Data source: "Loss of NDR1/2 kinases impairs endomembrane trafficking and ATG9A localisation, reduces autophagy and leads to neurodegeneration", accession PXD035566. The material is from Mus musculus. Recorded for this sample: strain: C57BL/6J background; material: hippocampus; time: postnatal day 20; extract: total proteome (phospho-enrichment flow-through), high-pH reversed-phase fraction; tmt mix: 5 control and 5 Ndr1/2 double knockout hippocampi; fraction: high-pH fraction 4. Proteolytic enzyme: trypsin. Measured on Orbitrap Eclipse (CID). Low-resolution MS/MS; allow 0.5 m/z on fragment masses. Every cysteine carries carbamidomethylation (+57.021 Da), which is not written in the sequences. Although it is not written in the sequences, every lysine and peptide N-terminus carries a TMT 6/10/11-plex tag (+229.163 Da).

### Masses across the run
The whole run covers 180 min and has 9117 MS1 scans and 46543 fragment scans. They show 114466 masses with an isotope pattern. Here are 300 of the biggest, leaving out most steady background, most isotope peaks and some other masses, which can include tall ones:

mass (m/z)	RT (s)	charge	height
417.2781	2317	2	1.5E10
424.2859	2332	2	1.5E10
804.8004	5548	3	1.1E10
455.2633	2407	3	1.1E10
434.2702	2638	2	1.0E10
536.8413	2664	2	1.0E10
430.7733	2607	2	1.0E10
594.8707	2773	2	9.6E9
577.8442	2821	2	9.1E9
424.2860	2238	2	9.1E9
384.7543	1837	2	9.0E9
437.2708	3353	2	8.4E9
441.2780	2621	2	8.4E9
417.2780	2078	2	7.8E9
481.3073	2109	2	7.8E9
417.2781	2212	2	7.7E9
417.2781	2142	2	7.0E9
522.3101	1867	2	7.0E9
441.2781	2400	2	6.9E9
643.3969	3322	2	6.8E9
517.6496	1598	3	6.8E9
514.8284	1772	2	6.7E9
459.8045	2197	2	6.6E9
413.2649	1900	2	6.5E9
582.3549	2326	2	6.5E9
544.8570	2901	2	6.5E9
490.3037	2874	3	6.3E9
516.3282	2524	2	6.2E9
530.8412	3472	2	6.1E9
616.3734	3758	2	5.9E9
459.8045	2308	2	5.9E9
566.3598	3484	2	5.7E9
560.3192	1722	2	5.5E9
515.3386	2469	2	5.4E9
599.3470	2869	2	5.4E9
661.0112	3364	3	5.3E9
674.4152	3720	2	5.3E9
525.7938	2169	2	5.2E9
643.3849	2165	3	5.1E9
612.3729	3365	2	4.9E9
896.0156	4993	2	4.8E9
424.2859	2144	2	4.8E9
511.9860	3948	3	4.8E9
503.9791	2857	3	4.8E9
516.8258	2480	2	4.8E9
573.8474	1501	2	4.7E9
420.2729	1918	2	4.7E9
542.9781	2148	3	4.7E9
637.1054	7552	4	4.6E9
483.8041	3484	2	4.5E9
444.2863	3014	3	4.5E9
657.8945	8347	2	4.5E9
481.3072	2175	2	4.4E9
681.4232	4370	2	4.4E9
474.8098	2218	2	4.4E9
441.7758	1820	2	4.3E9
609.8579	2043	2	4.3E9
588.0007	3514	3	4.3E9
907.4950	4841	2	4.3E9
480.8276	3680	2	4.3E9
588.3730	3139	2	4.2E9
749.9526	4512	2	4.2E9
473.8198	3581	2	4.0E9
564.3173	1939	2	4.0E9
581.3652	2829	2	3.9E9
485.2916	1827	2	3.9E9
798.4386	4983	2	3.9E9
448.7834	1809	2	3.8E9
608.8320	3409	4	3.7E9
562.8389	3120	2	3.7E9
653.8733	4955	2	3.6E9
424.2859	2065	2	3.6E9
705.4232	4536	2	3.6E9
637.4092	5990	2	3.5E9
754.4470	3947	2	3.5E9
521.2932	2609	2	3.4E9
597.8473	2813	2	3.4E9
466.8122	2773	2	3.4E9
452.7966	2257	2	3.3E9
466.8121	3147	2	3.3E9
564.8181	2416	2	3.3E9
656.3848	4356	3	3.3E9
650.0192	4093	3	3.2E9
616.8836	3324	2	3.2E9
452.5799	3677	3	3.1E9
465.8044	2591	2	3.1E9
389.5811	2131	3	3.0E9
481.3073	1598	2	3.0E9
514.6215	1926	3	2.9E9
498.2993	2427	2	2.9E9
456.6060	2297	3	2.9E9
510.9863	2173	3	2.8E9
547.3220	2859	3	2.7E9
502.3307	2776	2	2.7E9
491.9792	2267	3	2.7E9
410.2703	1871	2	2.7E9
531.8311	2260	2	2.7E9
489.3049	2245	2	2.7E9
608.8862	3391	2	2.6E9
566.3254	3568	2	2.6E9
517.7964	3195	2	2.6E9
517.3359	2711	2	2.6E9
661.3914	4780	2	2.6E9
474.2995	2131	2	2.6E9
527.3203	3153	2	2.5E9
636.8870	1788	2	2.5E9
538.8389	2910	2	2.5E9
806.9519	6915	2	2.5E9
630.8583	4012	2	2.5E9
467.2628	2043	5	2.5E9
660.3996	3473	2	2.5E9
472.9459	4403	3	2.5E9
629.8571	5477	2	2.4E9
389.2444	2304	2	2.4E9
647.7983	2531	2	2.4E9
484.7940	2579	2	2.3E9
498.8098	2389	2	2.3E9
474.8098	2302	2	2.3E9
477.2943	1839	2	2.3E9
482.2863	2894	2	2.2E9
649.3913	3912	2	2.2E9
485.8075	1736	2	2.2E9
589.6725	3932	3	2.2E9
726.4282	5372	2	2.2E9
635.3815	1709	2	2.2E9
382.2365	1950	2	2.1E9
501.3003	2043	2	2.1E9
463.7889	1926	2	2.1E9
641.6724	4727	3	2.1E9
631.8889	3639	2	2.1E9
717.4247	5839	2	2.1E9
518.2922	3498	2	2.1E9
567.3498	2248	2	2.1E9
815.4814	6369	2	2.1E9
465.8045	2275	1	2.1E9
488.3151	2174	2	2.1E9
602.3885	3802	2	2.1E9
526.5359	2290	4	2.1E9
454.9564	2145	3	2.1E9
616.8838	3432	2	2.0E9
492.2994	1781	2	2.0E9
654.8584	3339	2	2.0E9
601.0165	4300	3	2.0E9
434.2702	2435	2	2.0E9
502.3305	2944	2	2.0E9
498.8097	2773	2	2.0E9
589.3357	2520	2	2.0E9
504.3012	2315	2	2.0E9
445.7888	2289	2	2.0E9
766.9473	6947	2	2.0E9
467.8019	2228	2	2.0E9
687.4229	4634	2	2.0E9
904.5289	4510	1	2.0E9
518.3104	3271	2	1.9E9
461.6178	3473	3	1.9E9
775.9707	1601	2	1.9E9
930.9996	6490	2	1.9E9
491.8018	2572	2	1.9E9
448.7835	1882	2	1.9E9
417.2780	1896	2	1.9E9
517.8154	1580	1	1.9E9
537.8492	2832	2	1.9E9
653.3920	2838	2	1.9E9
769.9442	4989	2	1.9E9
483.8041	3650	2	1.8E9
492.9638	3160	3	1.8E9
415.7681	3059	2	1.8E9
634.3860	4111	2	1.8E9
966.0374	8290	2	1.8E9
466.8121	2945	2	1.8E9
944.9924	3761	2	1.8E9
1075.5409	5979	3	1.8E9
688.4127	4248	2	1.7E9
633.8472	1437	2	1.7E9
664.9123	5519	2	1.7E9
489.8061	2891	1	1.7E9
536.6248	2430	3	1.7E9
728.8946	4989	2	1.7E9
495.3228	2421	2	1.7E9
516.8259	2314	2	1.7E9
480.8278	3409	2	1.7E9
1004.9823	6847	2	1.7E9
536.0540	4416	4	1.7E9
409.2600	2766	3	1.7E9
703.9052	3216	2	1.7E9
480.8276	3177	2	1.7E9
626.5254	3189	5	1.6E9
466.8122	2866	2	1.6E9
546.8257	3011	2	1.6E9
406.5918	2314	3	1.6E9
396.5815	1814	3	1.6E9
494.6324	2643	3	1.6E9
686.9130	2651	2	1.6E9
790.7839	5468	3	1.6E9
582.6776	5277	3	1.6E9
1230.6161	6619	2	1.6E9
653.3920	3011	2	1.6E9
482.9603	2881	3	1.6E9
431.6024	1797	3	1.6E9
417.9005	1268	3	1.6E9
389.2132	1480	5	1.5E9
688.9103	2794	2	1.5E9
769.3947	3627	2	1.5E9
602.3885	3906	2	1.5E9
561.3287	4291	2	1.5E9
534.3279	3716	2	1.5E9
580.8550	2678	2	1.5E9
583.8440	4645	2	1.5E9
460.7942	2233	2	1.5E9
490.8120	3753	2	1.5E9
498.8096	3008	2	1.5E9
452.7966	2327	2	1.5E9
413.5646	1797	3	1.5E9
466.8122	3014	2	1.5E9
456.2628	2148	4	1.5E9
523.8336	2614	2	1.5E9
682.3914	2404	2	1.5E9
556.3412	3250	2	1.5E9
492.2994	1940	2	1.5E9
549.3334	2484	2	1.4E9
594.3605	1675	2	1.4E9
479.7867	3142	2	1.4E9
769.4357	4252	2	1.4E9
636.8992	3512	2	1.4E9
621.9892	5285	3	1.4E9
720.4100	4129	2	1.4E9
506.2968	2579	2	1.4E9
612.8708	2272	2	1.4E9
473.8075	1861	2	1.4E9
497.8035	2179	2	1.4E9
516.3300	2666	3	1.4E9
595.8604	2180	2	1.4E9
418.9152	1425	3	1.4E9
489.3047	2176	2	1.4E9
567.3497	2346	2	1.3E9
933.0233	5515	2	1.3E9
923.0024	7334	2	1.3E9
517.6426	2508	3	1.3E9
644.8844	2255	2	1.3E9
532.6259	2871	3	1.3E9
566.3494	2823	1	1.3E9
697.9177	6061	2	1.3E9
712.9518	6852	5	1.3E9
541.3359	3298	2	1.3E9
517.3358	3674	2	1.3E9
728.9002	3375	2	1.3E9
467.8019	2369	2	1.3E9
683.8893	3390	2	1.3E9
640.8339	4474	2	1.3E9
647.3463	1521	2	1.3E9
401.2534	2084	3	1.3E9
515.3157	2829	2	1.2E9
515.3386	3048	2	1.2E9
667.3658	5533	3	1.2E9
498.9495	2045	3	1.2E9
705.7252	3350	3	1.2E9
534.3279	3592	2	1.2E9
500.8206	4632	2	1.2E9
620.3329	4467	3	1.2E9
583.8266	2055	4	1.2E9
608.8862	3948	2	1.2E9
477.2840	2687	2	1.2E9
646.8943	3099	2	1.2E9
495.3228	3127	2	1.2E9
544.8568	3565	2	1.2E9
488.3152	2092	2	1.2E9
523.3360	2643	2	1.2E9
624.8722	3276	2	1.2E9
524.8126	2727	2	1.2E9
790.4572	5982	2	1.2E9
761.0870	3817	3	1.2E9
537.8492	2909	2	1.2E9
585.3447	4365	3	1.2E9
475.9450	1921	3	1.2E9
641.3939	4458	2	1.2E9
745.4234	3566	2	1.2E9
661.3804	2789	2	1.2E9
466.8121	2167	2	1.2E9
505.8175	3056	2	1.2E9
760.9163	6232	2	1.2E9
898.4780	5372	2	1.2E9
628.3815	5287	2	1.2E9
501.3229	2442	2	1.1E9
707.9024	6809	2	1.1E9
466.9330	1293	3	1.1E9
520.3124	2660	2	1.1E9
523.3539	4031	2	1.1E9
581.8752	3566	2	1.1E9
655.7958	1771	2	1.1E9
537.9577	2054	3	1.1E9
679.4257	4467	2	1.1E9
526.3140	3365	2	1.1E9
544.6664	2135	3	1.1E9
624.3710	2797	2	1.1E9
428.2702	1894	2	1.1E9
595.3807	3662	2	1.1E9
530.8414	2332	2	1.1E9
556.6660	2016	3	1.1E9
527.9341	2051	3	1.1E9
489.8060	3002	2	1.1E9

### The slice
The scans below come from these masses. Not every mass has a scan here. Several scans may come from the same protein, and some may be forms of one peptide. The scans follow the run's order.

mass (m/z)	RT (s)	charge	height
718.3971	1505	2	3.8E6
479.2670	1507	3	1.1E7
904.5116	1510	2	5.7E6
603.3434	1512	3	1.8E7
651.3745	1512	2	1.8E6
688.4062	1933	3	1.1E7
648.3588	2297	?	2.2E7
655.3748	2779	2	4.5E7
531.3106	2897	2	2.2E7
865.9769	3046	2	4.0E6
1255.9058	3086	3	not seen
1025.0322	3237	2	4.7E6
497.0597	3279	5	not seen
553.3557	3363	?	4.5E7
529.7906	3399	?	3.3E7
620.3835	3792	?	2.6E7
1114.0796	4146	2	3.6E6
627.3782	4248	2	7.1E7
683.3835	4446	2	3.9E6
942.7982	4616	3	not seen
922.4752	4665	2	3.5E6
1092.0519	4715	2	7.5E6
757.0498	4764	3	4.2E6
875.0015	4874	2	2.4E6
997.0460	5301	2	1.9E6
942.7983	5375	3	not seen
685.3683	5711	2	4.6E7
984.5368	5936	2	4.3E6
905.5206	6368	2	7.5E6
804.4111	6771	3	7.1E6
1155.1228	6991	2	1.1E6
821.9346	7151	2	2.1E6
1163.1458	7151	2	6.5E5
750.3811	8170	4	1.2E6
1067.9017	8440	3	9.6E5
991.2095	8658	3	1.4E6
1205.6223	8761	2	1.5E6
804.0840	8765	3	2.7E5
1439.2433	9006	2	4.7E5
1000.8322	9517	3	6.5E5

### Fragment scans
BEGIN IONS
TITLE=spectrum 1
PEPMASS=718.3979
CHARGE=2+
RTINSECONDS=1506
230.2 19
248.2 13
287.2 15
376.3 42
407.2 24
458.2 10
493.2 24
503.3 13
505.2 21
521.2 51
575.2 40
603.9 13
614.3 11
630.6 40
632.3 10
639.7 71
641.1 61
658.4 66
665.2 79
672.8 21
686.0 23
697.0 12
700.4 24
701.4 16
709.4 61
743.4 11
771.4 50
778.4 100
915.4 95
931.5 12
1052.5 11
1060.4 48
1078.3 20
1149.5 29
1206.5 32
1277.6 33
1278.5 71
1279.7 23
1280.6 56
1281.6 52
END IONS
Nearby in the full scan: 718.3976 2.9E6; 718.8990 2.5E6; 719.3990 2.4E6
Plausible peptides:
1. GPHHLCEK: secure
Source protein: Nesprin-1 (Syne1, Q6ZWR6)
Labelled peaks: {"778.4": "y_4", "915.4": "y_5", "665.2": "y_3", "658.4": "b_4", "709.4": "precursor-H2O 2+", "521.2": "b_3", "771.4": "b_5", "1060.4": "b_7", "376.3": "y_1", "575.2": "y_7 2+", "1149.5": "y_7", "493.2": "a_3", "505.2": "y_2", "287.2": "b_1", "503.3": "b_3-H2O", "931.5": "b_6", "1052.5": "y_6", "743.4": "a_5", "458.2": "y_5 2+"}

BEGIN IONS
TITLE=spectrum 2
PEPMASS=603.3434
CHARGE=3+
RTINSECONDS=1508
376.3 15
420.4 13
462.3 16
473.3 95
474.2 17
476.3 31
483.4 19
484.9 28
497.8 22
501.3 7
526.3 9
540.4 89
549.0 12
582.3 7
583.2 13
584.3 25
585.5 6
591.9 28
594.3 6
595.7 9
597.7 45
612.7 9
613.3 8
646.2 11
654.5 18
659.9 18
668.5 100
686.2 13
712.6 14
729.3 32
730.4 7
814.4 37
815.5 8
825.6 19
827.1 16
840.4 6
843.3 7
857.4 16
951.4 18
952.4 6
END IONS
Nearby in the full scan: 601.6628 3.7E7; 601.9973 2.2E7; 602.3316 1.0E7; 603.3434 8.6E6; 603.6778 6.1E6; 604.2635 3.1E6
Plausible peptides:
1. ATVGQQHQQQPK: secure
Source protein: YLP motif-containing protein 1 (Ylpm1, D3YWX2)
Labelled peaks: {"668.5": "b_10 2+", "473.3": "y_2", "540.4": "b_8 2+", "814.4": "b_6", "729.3": "y_4", "476.3": "b_7 2+", "584.3": "y_3-NH3", "497.8": "y_6 2+", "951.4": "b_7", "654.5": "y_9 2+", "474.2": "y_2 isotope", "857.4": "y_5", "376.3": "y_1", "686.2": "b_5", "815.5": "b_6 isotope", "730.4": "y_4 isotope", "501.3": "b_3", "840.4": "y_5-NH3", "585.5": "y_3-NH3 isotope", "952.4": "b_7 isotope"}

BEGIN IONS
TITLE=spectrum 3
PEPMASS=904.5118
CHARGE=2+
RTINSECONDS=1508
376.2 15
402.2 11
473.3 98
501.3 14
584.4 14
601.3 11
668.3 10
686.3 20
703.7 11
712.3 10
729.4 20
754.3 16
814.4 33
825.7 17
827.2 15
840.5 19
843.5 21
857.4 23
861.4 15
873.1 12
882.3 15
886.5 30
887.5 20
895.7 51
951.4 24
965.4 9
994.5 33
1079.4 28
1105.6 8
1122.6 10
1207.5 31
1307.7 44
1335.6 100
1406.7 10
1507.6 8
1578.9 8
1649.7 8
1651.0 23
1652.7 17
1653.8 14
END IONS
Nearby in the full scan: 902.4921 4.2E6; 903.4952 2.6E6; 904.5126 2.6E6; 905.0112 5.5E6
The same neutral mass as scan 2, in a different charge state and at about the same time. The peaks in common include scan 2's b_3, b_5, b_6, b_7, y_1, y_4 and y_5.
Plausible peptides:
1. ATVGQQHQQQPK: secure
Source protein: YLP motif-containing protein 1 (Ylpm1, D3YWX2)
Labelled peaks: {"1335.6": "b_10", "473.3": "y_2 or a_3", "895.7": "precursor-H2O 2+", "1307.7": "y_9", "994.5": "y_6", "814.4": "b_6", "1207.5": "b_9", "1079.4": "b_8", "951.4": "b_7", "857.4": "y_5", "729.4": "y_4", "686.3": "b_5", "840.5": "y_5-NH3", "754.3": "y_11 2+", "376.2": "y_1", "501.3": "b_3", "601.3": "y_3", "402.2": "b_2", "703.7": "y_10 2+", "1406.7": "y_10", "712.3": "y_4-NH3", "668.3": "b_5-H2O or b_10 2+", "1122.6": "y_7", "1507.6": "y_11", "1105.6": "y_7-NH3"}

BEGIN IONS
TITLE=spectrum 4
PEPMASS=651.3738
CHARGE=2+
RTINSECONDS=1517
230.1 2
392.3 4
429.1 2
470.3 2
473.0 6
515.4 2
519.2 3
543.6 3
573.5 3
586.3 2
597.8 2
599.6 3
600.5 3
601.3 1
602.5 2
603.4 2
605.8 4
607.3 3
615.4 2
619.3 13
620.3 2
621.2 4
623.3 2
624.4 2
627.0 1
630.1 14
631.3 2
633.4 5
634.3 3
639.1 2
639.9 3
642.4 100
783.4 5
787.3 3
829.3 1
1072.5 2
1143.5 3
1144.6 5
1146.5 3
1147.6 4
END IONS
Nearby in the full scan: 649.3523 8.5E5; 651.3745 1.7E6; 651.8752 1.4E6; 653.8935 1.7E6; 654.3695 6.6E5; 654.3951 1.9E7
Plausible peptides:
1. CEGPRPK: favoured
Source protein: YLP motif-containing protein 1 (Ylpm1, D3YWX2), if the peptide is right
Labelled peaks: {"642.4": "precursor-H2O 2+", "783.4": "y_5", "392.3": "y_5 2+", "519.2": "b_2"}

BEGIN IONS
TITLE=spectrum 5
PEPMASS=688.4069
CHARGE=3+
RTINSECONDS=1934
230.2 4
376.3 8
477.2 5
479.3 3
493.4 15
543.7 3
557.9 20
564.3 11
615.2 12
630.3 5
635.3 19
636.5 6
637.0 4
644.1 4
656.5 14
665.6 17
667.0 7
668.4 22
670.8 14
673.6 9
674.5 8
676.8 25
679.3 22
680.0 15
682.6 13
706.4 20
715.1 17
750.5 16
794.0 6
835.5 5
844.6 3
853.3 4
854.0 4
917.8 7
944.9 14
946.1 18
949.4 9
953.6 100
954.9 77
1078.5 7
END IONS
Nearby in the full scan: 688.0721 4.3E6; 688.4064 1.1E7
Plausible peptides:
1. RKLEENEAASTK: secure
Source protein: SUMO-activating enzyme subunit 2 (Uba2, Q9Z1F9)
Labelled peaks: {"679.3": "b_7 2+", "706.4": "y_5", "557.9": "b_5 2+", "635.3": "y_4", "715.1": "b_8 2+", "750.5": "b_9 2+", "493.4": "b_4 2+", "670.8": "b_7-NH3 2+ or b_7-H2O 2+", "682.6": "precursor-H2O 3+", "615.2": "b_6 2+", "564.3": "y_3", "949.4": "y_7", "376.3": "y_1", "1078.5": "y_8", "636.5": "y_4 isotope", "794.0": "b_10 2+", "835.5": "y_6", "844.6": "b_11 2+"}

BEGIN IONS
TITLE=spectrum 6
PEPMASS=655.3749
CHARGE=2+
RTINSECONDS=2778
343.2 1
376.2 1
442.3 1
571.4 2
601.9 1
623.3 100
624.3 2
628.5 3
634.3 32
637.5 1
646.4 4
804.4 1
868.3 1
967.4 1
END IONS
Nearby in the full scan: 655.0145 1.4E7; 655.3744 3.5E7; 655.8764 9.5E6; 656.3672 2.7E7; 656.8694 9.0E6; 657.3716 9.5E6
Plausible peptides:
1. LVEM[Oxidation]SEK: probable
Source protein: J domain-containing protein (Slc8a1, Q8BXB3) (or a close relative)
Labelled peaks: {"646.4": "precursor-H2O 2+", "571.4": "b_3", "343.2": "b_1", "376.2": "y_1", "442.3": "b_2"}

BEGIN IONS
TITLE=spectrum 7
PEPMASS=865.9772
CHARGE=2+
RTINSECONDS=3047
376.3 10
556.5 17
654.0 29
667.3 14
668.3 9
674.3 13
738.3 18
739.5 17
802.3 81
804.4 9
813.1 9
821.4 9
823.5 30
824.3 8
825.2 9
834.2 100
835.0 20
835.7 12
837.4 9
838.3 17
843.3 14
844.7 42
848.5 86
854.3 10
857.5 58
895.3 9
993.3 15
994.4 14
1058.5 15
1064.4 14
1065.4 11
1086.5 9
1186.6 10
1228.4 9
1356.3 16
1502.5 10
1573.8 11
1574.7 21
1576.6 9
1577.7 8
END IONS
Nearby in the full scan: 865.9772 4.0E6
Plausible peptides:
1. TSQQGYVAYQK: probable
Source protein: Ubiquitin carboxyl-terminal hydrolase 48 (Usp48, Q3V0C5)
Labelled peaks: {"738.3": "y_4", "993.3": "b_7", "1064.4": "b_8", "667.3": "y_3", "674.3": "b_4", "1065.4": "b_8 isotope", "376.3": "y_1", "837.4": "y_5"}

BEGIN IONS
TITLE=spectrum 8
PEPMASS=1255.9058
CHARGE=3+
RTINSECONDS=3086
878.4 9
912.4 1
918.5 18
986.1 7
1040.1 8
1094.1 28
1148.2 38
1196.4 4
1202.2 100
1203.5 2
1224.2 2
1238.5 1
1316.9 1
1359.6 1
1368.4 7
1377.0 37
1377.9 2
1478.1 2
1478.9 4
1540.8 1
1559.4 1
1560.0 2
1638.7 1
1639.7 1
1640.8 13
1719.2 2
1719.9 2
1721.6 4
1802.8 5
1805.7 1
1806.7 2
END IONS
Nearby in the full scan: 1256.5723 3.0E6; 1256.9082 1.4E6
Plausible peptides: none found

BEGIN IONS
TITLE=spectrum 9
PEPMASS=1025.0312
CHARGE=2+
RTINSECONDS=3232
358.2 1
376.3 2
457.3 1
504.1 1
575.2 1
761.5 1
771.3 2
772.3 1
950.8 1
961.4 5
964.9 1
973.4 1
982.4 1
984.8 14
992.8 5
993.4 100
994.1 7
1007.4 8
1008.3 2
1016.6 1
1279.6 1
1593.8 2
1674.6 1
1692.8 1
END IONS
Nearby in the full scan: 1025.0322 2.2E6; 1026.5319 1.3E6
Plausible peptides:
1. QVGQENQM[Oxidation]QWAQK: probable
Source protein: Maleylacetoacetate isomerase (Gstz1, Q9WVL0)
Labelled peaks: {"771.3": "b_5", "376.3": "y_1", "457.3": "b_2", "772.3": "b_5 isotope", "761.5": "y_4"}

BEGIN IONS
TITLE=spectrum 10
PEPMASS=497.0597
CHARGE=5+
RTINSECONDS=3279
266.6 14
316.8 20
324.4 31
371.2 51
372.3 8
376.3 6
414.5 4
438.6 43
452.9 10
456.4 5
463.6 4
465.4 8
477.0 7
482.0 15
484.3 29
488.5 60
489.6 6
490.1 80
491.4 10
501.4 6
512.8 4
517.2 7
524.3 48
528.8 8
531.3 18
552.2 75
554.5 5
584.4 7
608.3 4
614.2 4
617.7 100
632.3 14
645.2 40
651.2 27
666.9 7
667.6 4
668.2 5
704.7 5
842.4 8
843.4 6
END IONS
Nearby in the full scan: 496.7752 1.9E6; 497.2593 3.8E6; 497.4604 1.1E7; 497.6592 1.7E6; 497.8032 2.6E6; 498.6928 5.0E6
Plausible peptides:
1. EAEHHCLLHSPIPVTCPVR: probable
Source protein: Palmitoyl-protein thioesterase ABHD10, mitochondrial (Abhd10, Q6PE15)
Labelled peaks: {"617.7": "b_14 3+", "552.2": "b_12 3+", "371.2": "y_3", "651.2": "b_15 3+", "316.8": "y_5 2+", "531.3": "y_4", "482.0": "b_10 3+", "632.3": "y_5", "266.6": "y_4 2+", "452.9": "b_9 3+", "372.3": "y_3 isotope", "614.2": "y_5-H2O"}

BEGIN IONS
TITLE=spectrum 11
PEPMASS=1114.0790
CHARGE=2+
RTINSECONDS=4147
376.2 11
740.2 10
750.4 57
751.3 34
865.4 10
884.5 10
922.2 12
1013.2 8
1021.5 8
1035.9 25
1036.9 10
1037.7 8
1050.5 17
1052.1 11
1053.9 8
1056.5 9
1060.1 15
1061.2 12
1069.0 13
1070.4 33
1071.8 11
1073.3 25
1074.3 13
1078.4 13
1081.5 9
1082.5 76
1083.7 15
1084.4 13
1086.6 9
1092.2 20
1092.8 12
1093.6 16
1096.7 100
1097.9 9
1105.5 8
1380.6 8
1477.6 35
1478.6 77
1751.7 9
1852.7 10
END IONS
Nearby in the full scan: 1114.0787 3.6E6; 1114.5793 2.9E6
Plausible peptides:
1. GSSQREFNGLGDCLTK: probable
Source protein: ADP/ATP translocase 1 (Slc25a4, P48962)
Labelled peaks: {"750.4": "y_4", "1477.6": "b_12", "751.3": "y_4 isotope", "1092.8": "y_8", "922.2": "y_6", "376.2": "y_1", "865.4": "y_5", "1021.5": "b_7"}

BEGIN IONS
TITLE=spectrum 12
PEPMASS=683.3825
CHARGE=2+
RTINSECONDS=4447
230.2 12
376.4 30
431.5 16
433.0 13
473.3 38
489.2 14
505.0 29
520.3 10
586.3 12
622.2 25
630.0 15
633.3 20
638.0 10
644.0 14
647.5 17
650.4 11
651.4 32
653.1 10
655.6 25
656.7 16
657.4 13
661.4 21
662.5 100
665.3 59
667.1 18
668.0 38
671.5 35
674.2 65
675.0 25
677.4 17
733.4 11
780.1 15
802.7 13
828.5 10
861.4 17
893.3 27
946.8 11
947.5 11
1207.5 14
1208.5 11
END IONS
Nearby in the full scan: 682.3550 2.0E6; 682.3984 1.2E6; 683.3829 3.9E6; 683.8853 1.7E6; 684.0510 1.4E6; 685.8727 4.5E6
Plausible peptides:
1. CDQFLPK: secure
Source protein: Pro-neuregulin-3, membrane-bound isoform (Nrg3, O35181)
Labelled peaks: {"674.2": "precursor-H2O 2+", "473.3": "y_2", "376.4": "y_1", "505.0": "b_2", "893.3": "b_5", "633.3": "b_3", "861.4": "y_5", "431.5": "y_5 2+", "780.1": "b_4", "586.3": "y_3", "733.4": "y_4"}

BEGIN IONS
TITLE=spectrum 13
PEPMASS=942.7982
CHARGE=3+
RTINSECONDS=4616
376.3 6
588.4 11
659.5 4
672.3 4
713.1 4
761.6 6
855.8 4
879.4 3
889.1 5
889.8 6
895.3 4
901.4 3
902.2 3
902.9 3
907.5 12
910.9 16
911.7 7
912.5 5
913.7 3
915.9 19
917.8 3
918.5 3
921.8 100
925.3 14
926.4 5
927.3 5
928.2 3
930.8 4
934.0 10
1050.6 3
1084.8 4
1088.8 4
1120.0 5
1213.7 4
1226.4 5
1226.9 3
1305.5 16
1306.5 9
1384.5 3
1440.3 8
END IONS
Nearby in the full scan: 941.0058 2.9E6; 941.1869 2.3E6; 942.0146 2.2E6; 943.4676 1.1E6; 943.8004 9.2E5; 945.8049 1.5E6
Plausible peptides:
1. TLAQAMM[Oxidation]YTQHPEQYEAPDK: uncertain
2. TLAQAM[Oxidation]MYTQHPEQYEAPDK: uncertain
The doubt is over which residue is modified.
Source protein: Transportin-2 (Tnpo2, Q99LG2)
Labelled peaks (top candidate): {"1305.5": "y_9", "588.4": "y_3", "1306.5": "y_9 isotope", "376.3": "y_1", "761.6": "b_11 2+", "1226.4": "b_19 2+", "1120.0": "b_17 2+", "659.5": "y_4", "1084.8": "b_16 2+", "1384.5": "b_10", "917.8": "y_13 2+"}

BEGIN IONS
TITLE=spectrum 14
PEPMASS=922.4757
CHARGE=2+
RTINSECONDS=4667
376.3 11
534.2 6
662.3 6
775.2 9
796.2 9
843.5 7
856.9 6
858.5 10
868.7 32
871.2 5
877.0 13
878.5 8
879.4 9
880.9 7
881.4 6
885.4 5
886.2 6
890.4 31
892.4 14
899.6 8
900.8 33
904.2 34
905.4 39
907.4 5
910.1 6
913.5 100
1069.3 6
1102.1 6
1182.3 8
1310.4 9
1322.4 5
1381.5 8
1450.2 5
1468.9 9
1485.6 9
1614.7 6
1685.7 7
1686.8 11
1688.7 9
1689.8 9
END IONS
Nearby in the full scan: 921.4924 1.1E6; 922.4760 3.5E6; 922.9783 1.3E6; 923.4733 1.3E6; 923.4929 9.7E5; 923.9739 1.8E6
Plausible peptides:
1. EYNCLCLQASK: secure
Source protein: Nesprin-1 (Syne1, Q6ZWR6)
Labelled peaks: {"913.5": "precursor-H2O 2+", "892.4": "b_5-NH3", "376.3": "y_1", "1310.4": "b_8", "796.2": "b_4", "1485.6": "y_10", "775.2": "y_5", "1182.3": "b_7", "1381.5": "b_9", "1069.3": "b_6", "534.2": "y_3", "662.3": "y_4", "881.4": "a_5", "1322.4": "y_9"}

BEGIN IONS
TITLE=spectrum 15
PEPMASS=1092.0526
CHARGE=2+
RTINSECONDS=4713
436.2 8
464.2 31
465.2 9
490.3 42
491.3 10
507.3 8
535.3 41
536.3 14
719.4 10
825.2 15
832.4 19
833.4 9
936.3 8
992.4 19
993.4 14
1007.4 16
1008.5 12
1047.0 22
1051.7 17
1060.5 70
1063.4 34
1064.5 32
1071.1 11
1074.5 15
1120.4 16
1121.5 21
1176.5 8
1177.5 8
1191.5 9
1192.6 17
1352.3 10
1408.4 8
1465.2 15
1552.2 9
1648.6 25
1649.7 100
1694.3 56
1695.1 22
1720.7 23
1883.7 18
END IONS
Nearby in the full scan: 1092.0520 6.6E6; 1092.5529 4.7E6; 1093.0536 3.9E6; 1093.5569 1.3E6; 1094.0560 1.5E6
Plausible peptides:
1. AYAPSGCAIACGGLDNK: secure
Source protein: Guanine nucleotide-binding protein subunit beta-5 (Gnb5, P62881)
Labelled peaks: {"490.3": "y_2", "535.3": "b_3", "1063.4": "y_8", "464.2": "b_2", "1648.6": "y_14", "832.4": "y_6", "992.4": "y_7", "1120.4": "b_9", "1007.4": "b_8", "825.2": "y_14 2+", "536.3": "b_3 isotope", "993.4": "y_7 isotope", "1008.5": "b_8 isotope", "491.3": "y_2 isotope", "719.4": "b_5", "1191.5": "b_10", "833.4": "y_6 isotope", "465.2": "b_2 isotope", "436.2": "a_2", "1408.4": "b_12", "936.3": "b_7", "1176.5": "y_9", "507.3": "a_3"}

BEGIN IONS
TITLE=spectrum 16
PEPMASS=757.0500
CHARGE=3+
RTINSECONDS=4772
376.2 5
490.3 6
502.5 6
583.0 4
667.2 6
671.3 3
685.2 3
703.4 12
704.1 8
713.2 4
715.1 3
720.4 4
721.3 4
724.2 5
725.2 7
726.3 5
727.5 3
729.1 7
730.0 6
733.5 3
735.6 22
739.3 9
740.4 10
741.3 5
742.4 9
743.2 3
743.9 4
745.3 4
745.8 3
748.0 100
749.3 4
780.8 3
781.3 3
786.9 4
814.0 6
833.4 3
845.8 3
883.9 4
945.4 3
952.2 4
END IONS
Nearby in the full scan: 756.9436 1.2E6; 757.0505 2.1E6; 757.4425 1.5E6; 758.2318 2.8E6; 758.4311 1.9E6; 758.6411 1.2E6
Plausible peptides:
1. QIHENQGQCCGLIDLVR: probable
Source protein: Nesprin-1 (Syne1, Q6ZWR6)
Labelled peaks: {"720.4": "b_4-NH3", "583.0": "b_8 2+", "833.4": "b_5-H2O", "945.4": "y_8"}

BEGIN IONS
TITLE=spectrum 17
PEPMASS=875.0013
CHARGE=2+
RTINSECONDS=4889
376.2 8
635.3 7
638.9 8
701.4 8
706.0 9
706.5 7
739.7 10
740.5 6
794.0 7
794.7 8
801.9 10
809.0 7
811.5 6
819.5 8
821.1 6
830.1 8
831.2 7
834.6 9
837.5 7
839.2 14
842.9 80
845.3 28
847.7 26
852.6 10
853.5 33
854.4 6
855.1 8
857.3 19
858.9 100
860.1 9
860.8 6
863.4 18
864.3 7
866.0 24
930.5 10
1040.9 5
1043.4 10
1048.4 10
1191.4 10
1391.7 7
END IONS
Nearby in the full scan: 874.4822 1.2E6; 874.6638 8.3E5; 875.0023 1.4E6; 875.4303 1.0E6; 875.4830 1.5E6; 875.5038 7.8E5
Plausible peptides:
1. QLTESAAIACVK: secure
Source protein: Neurofibromin (Nf1, Q04690)
Labelled peaks: {"866.0": "precursor-H2O 2+", "930.5": "b_7", "1048.4": "y_8", "1043.4": "b_8", "819.5": "y_5", "376.2": "y_1", "701.4": "b_4", "635.3": "y_3", "1391.7": "y_11", "706.5": "y_4"}

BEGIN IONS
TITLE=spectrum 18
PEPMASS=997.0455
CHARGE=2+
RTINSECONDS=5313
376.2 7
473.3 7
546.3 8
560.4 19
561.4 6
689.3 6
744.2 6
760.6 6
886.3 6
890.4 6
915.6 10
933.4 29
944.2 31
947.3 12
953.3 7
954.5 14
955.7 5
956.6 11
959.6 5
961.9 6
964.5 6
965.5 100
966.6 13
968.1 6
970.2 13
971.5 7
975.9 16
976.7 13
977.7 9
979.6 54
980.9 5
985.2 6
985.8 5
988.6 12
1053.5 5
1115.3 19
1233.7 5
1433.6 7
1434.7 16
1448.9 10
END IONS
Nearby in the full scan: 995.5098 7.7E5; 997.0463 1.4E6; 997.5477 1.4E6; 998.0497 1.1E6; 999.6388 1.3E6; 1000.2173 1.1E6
Plausible peptides:
1. SNDTLSGISSIEPSK: probable
Source protein: Mitoguardin 2 (Miga2, Q8BK03)
Labelled peaks: {"560.4": "y_3", "546.3": "b_3", "376.2": "y_1", "1433.6": "b_12", "561.4": "y_3 isotope", "689.3": "y_4", "760.6": "b_5", "886.3": "b_7-H2O", "1233.7": "y_10", "959.6": "y_7-NH3"}

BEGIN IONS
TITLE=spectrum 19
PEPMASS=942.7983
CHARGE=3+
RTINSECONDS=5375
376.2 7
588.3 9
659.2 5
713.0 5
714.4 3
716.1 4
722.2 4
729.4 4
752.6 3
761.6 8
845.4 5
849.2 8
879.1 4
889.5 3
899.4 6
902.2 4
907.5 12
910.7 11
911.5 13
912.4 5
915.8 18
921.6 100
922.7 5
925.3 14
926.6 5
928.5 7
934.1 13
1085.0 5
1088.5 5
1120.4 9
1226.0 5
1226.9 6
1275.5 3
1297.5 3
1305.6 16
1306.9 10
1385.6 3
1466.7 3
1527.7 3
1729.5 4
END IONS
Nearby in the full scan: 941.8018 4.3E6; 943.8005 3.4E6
Plausible peptides:
1. TLAQAMM[Oxidation]YTQHPEQYEAPDK: favoured
2. TLAQAM[Oxidation]MYTQHPEQYEAPDK: outside chance
The doubt is over which residue is modified.
Source protein: Transportin-2 (Tnpo2, Q99LG2)
Labelled peaks (top candidate): {"1305.6": "y_9", "588.3": "y_3", "1120.4": "b_17 2+", "761.6": "b_11 2+", "376.2": "y_1", "659.2": "y_4", "845.4": "b_6", "1226.0": "b_19 2+", "714.4": "b_5"}

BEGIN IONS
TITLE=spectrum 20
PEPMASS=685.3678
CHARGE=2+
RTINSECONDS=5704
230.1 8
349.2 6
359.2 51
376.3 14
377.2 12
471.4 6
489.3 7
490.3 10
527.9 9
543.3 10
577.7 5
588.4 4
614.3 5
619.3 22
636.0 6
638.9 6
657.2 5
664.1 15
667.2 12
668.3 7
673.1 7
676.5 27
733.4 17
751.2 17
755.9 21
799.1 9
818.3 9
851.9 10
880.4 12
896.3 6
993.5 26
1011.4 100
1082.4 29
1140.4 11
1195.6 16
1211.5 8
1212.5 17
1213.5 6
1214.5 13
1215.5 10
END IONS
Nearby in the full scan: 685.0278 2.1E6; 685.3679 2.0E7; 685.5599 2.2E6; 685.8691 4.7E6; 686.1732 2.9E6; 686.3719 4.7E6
Plausible peptides:
1. FLENYDAIR: secure
Source protein: Ubiquitin carboxyl-terminal hydrolase isozyme L3 (Uchl3, Q9JKB1)
Labelled peaks: {"1011.4": "b_6", "359.2": "y_3", "1082.4": "b_7", "676.5": "precursor-H2O 2+", "993.5": "y_8 or b_6-H2O", "619.3": "b_3", "751.2": "y_6", "733.4": "b_4", "1195.6": "b_8", "376.3": "y_6 2+", "880.4": "y_7", "377.2": "b_1", "490.3": "b_2", "896.3": "b_5", "349.2": "a_1"}

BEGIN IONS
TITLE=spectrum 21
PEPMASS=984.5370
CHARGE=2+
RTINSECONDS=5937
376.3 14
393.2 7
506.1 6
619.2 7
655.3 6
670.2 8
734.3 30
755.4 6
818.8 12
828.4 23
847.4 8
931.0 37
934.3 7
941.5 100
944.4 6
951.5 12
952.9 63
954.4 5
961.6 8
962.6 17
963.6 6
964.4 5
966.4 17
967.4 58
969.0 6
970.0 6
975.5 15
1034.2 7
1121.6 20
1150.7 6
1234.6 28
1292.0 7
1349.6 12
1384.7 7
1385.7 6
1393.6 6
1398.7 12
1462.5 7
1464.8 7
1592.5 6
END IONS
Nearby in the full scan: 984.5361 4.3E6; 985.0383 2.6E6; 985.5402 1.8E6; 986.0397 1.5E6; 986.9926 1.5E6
Plausible peptides:
1. YLIDISSENEAQK: secure
Source protein: Nesprin-1 (Syne1, Q6ZWR6)
Labelled peaks: {"734.3": "b_4", "1234.6": "y_9", "1121.6": "y_8", "975.5": "precursor-H2O 2+", "376.3": "y_1", "1349.6": "y_10", "847.4": "b_5", "393.2": "b_1", "619.2": "b_3", "1462.5": "y_11", "934.3": "b_6", "1464.8": "b_11", "506.1": "b_2", "1592.5": "b_12", "1150.7": "b_8", "1393.6": "b_10"}

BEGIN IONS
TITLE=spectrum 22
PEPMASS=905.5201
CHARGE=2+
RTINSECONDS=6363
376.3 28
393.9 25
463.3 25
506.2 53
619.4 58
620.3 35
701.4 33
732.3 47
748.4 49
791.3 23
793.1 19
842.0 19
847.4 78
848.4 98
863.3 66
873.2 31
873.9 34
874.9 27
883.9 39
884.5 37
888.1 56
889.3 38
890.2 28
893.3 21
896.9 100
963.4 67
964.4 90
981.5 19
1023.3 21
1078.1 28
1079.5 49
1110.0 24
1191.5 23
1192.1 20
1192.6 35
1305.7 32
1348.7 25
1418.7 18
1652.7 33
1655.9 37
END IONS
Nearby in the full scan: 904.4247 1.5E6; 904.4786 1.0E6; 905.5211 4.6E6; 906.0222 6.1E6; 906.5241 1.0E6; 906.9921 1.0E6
Plausible peptides: unknown

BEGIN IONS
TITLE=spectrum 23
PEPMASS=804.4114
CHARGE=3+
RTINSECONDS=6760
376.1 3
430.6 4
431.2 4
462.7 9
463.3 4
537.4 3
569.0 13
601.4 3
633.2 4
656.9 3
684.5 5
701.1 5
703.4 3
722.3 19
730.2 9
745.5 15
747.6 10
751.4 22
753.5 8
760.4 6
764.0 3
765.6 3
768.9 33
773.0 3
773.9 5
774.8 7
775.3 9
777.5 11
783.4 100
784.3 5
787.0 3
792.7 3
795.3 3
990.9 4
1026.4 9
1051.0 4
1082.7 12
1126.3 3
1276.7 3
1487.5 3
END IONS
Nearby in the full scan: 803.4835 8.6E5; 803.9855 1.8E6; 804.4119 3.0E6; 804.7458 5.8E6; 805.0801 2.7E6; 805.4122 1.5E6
Plausible peptides:
1. FM[Oxidation]ERDPDELRFNAIALSAA: probable
Source protein: Ubiquitin carboxyl-terminal hydrolase isozyme L3 (Uchl3, Q9JKB1) (or a close relative)
Labelled peaks: {"768.9": "b_18-H2O 3+", "751.4": "b_17 3+", "722.3": "b_16 3+", "569.0": "b_7 2+", "1082.7": "b_16 2+", "462.7": "b_5 2+", "1026.4": "b_15 2+", "730.2": "y_8", "633.2": "b_8 2+", "1126.3": "b_17 2+"}

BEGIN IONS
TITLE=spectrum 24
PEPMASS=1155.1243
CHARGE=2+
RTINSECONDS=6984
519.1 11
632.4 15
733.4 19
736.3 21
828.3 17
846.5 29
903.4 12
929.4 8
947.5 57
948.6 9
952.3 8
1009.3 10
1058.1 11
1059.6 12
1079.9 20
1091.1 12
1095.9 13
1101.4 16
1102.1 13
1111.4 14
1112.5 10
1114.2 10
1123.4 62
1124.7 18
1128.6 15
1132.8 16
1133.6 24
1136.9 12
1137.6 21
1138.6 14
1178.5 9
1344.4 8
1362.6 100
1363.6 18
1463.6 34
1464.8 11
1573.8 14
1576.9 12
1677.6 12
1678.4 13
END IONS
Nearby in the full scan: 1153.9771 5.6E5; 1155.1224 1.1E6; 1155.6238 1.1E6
Plausible peptides:
1. STTITLTPSPETDVSLVYR: probable
Source protein: Multiple epidermal growth factor-like domains protein 8 (Megf8, P60882)
Labelled peaks: {"1362.6": "y_12", "947.5": "b_7", "1463.6": "y_13", "846.5": "b_6", "736.3": "y_6", "733.4": "b_5", "1363.6": "y_12 isotope", "632.4": "b_4", "1573.8": "b_13", "519.1": "b_3", "1464.8": "y_13 isotope", "948.6": "b_7 isotope", "1178.5": "y_10", "952.3": "y_8", "929.4": "b_7-H2O"}

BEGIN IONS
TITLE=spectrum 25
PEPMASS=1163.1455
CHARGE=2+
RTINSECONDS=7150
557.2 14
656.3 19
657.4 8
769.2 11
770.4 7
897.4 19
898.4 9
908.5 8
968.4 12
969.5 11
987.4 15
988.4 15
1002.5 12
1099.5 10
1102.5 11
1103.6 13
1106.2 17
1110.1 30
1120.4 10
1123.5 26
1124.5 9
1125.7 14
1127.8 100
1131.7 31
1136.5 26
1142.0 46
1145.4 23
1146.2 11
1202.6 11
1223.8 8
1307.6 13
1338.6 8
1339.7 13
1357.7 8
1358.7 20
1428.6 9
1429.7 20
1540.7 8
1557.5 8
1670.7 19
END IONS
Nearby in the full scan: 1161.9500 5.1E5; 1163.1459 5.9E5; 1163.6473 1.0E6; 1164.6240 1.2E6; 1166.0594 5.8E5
Plausible peptides:
1. QQAVLQAGVVDYETFAK: secure
Source protein: Nesprin-1 (Syne1, Q6ZWR6)
Labelled peaks: {"656.3": "b_4", "897.4": "b_6", "987.4": "y_6", "557.2": "b_3", "1339.7": "y_10-H2O", "968.4": "b_7", "1102.5": "y_7", "898.4": "b_6 isotope", "1428.6": "y_11", "1338.6": "b_11", "1357.7": "y_10", "657.4": "b_4 isotope"}

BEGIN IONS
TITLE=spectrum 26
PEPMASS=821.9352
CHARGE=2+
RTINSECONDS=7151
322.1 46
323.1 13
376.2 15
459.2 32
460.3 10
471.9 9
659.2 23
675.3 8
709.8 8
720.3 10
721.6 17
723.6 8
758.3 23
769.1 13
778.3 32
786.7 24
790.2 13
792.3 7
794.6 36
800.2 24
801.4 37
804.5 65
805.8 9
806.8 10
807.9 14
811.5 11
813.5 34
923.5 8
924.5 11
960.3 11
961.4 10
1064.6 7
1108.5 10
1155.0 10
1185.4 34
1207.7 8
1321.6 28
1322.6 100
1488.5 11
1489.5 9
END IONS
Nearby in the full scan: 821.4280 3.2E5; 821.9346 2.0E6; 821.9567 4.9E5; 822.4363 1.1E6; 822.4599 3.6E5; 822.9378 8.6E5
Plausible peptides:
1. GGDLSTTVFVDFR: probable
Source protein: J domain-containing protein (Slc8a1, Q8BXB3)
Labelled peaks: {"322.1": "y_2", "459.2": "b_3", "1321.6": "b_11", "659.2": "b_5", "960.3": "b_8", "460.3": "b_3 isotope"}

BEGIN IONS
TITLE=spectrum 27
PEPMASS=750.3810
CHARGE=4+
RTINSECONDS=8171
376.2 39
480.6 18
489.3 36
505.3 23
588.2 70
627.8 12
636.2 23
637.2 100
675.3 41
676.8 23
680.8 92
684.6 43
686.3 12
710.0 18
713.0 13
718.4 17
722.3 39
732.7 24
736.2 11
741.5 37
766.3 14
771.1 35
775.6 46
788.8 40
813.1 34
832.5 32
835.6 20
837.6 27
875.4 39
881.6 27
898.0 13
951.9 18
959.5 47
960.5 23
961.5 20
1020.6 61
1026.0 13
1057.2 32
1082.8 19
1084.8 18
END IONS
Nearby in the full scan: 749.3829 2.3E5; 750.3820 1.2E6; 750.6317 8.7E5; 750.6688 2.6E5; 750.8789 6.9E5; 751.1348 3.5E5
Plausible peptides:
1. VFNQLEDELNSHEHELCWLK: secure
Source protein: Nesprin-1 (Syne1, Q6ZWR6)
Labelled peaks: {"775.6": "b_17 3+ or y_10-H2O 2+", "684.6": "b_15 3+", "675.3": "y_3", "875.4": "b_19 3+", "376.2": "y_1", "722.3": "b_16 3+", "489.3": "y_2", "837.6": "b_18 3+", "835.6": "y_4", "1082.8": "b_16 2+", "1084.8": "y_15 2+", "718.4": "b_4", "898.0": "y_12 2+", "1026.0": "b_15 2+"}

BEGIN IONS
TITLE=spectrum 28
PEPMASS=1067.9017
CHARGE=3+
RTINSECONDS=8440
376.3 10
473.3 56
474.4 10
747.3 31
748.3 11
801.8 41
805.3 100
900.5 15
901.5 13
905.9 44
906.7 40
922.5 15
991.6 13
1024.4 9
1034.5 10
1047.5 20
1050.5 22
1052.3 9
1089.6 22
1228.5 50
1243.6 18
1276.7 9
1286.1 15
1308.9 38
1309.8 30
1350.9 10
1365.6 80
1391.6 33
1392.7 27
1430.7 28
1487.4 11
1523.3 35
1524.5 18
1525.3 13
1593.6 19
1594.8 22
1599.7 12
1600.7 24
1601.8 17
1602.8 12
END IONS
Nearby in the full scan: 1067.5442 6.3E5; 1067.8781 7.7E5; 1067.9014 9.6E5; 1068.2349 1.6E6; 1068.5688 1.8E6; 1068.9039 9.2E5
Plausible peptides:
1. ICEDSSELLDSDALNRPLNIMIPK: secure
Source protein: Transportin-2 (Tnpo2, Q99LG2)
Labelled peaks: {"805.3": "y_12 2+", "1365.6": "b_22 2+", "473.3": "y_2", "1228.5": "y_20 2+", "905.9": "y_14 2+", "1308.9": "b_21 2+", "1391.6": "b_10", "747.3": "b_4", "1430.7": "y_23 2+", "1392.7": "b_10 isotope", "1594.8": "b_12 isotope", "1050.5": "b_7", "1593.6": "b_12", "1243.6": "b_20 2+", "1286.1": "y_21 2+", "900.5": "y_22 3+", "748.3": "b_4 isotope", "376.3": "y_1", "474.4": "y_2 isotope", "1276.7": "b_9 or y_21-H2O 2+", "1024.4": "b_16 2+"}

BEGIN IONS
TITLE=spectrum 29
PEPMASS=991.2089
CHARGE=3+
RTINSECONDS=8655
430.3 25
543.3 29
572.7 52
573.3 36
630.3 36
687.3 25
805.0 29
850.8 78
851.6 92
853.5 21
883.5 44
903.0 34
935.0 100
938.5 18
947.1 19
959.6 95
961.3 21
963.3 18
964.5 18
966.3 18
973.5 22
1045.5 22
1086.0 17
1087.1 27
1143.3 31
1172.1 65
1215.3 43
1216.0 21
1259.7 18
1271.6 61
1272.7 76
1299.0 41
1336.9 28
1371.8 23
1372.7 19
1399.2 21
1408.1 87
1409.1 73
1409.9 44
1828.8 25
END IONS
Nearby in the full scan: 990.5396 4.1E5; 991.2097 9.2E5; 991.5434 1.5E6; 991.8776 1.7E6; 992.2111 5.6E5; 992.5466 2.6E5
Plausible peptides:
1. AELSGPVCLDLSLQDIQEEIRK: probable
Source protein: Nesprin-1 (Syne1, Q6ZWR6)
Labelled peaks: {"850.8": "y_12 2+", "1172.1": "y_18 2+", "1271.6": "b_10 or y_20 2+", "572.7": "y_7 2+", "883.5": "b_7", "1215.3": "y_19 2+", "1299.0": "b_21 2+", "630.3": "b_4", "1143.3": "y_17 2+", "543.3": "b_3", "430.3": "b_2", "687.3": "b_5", "1045.5": "y_15 2+", "1259.7": "y_8", "1086.0": "y_16-NH3 2+ or y_16-H2O 2+"}

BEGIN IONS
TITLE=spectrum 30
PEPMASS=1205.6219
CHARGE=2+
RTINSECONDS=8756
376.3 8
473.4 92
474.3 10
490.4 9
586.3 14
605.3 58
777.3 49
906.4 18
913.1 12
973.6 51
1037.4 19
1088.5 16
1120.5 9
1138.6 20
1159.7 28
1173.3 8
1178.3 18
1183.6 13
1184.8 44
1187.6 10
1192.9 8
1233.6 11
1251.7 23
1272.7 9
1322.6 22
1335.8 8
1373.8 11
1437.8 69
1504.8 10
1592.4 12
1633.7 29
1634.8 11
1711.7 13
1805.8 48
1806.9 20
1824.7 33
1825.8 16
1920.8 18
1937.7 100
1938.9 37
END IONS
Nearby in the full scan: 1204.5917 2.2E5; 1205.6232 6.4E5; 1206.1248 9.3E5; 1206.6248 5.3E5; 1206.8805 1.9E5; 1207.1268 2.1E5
Plausible peptides:
1. FLDGDEMTLADCNLLPK: secure
Source protein: Chloride intracellular channel protein 4 (Clic4, Q9QYB1)
Labelled peaks: {"1937.7": "b_15", "473.4": "y_2", "1437.8": "b_11", "605.3": "b_3", "973.6": "y_6", "777.3": "b_5", "1805.8": "y_14", "1938.9": "b_15 isotope", "1824.7": "b_14", "1633.7": "y_12", "1159.7": "y_8", "1251.7": "b_9", "1322.6": "b_10", "1806.9": "y_14 isotope", "1138.6": "b_8", "1037.4": "b_7", "906.4": "b_6", "1920.8": "y_15", "1825.8": "b_14 isotope", "1088.5": "y_7", "586.3": "y_3", "1711.7": "b_13", "1373.8": "y_10", "1634.8": "y_12 isotope", "1233.6": "b_9-H2O", "1504.8": "y_11", "474.3": "y_2 isotope", "1120.5": "b_8-H2O", "490.4": "b_2", "1272.7": "y_9", "376.3": "y_1"}

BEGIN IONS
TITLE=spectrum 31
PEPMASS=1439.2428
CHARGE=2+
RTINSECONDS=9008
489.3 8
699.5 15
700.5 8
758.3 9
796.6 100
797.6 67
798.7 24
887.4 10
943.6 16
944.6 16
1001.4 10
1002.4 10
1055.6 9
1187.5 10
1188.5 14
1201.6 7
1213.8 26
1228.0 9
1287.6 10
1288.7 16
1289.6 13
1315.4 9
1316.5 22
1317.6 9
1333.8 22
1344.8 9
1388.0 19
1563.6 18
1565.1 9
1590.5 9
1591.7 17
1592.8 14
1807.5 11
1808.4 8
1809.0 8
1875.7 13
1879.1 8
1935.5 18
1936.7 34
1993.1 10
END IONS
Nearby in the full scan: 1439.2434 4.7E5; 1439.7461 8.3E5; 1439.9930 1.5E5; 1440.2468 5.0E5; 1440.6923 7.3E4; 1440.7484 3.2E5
Plausible peptides:
1. DQVGEENWQQFSEQFPPLLK: secure
Source protein: Transportin-2 (Tnpo2, Q99LG2)
Labelled peaks: {"796.6": "y_5", "943.6": "y_6", "699.5": "y_4", "887.4": "b_6", "1287.6": "a_9", "1001.4": "b_7", "1187.5": "b_8", "758.3": "b_5", "489.3": "y_2", "700.5": "y_4 isotope"}

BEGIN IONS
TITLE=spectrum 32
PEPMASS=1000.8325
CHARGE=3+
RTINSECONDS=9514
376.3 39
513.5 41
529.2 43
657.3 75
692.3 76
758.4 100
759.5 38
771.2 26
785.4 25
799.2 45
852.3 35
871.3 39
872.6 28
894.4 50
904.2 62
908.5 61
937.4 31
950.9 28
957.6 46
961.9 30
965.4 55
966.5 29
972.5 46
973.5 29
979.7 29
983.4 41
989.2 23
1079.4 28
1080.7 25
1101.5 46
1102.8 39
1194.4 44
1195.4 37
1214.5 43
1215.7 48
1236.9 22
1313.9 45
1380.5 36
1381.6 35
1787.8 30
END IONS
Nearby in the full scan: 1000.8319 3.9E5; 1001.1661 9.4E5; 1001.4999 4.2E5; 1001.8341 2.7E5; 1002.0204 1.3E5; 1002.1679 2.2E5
Plausible peptides:
1. DLAYCLNDGECFVIETLTGSHK: secure
Source protein: Pro-neuregulin-3, membrane-bound isoform (Nrg3, O35181)
Labelled peaks: {"758.4": "y_5", "692.3": "b_4", "657.3": "y_4", "904.2": "y_14 2+", "965.4": "b_6", "894.4": "b_13 2+", "972.5": "y_7", "1101.5": "y_8", "1313.9": "y_10", "1194.4": "b_8", "529.2": "b_3", "1214.5": "y_9", "513.5": "y_2", "871.3": "y_6", "376.3": "y_1", "759.5": "y_5 isotope", "1195.4": "b_8 isotope", "1380.5": "b_10", "852.3": "b_5", "1381.6": "b_10 isotope", "961.9": "y_15 2+", "973.5": "y_7 isotope", "966.5": "b_6 isotope", "950.9": "b_14 2+", "1079.4": "b_7", "771.2": "b_11 2+", "1236.9": "y_19 2+"}

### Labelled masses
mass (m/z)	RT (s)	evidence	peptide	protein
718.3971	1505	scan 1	GPHHLCEK	Syne1
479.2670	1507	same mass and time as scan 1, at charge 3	GPHHLCEK	Syne1
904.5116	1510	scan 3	ATVGQQHQQQPK	Ylpm1
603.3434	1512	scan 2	ATVGQQHQQQPK	Ylpm1
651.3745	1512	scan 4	CEGPRPK (uncertain)	Ylpm1, if the peptide is right
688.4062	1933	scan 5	RKLEENEAASTK	Uba2
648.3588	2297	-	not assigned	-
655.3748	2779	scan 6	LVEM[Oxidation]SEK	Slc8a1 (or a close relative)
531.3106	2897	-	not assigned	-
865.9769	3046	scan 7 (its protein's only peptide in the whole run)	TSQQGYVAYQK	Usp48 (rests on one peptide)
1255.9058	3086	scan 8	not assigned	-
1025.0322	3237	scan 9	QVGQENQM[Oxidation]QWAQK	Gstz1
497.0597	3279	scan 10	EAEHHCLLHSPIPVTCPVR	Abhd10
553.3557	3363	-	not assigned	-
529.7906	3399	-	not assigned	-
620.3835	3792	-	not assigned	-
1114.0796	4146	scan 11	GSSQREFNGLGDCLTK	Slc25a4
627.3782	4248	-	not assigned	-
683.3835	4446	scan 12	CDQFLPK	Nrg3
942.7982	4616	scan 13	TLAQAMM[Oxidation]YTQHPEQYEAPDK (site uncertain)	Tnpo2
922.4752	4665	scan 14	EYNCLCLQASK	Syne1
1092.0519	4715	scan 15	AYAPSGCAIACGGLDNK	Gnb5
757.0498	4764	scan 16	QIHENQGQCCGLIDLVR	Syne1
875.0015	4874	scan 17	QLTESAAIACVK	Nf1
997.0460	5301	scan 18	SNDTLSGISSIEPSK	Miga2
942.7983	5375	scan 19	TLAQAMM[Oxidation]YTQHPEQYEAPDK (site uncertain)	Tnpo2
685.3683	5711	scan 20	FLENYDAIR	Uchl3
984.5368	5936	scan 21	YLIDISSENEAQK	Syne1
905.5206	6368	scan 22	not assigned	-
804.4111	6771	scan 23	FM[Oxidation]ERDPDELRFNAIALSAA	Uchl3 (or a close relative)
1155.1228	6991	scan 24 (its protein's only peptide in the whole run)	STTITLTPSPETDVSLVYR	Megf8 (rests on one peptide)
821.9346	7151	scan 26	GGDLSTTVFVDFR	Slc8a1
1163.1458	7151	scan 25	QQAVLQAGVVDYETFAK	Syne1
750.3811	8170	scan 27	VFNQLEDELNSHEHELCWLK	Syne1
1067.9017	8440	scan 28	ICEDSSELLDSDALNRPLNIMIPK	Tnpo2
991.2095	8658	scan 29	AELSGPVCLDLSLQDIQEEIRK	Syne1
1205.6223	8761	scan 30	FLDGDEMTLADCNLLPK	Clic4
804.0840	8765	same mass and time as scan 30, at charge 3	FLDGDEMTLADCNLLPK	Clic4
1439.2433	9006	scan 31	DQVGEENWQQFSEQFPPLLK	Tnpo2
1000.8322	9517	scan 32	DLAYCLNDGECFVIETLTGSHK	Nrg3

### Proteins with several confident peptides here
- Scans 1, 14, 16, 21, 25, 27 and 29: 7 peptides of Nesprin-1 (Syne1, Q6ZWR6). These scans cover residues 1069-1076, 1190-1202, 2018-2037, 2071-2087, 3044-3054, 4903-4924 and 7346-7362 of its 8799 residues.
- Scans 6 and 26: 2 peptides of J domain-containing protein (Slc8a1, Q8BXB3). These scans cover residues 322-334 and 520-526 of its 706 residues. 1 of the peptides could also come from a close relative.
- Scans 12 and 32: 2 peptides of Pro-neuregulin-3, membrane-bound isoform (Nrg3, O35181). These scans cover residues 296-317 and 330-336 of its 713 residues.
- Scans 13, 19, 28 and 31: 3 peptides of Transportin-2 (Tnpo2, Q99LG2). These scans cover residues 153-176, 616-635 and 859-878 of its 887 residues.
- Scans 20 and 23: 2 peptides of Ubiquitin carboxyl-terminal hydrolase isozyme L3 (Uchl3, Q9JKB1). These scans cover residues 137-145 and 212-230 of its 230 residues. 1 of the peptides could also come from a close relative.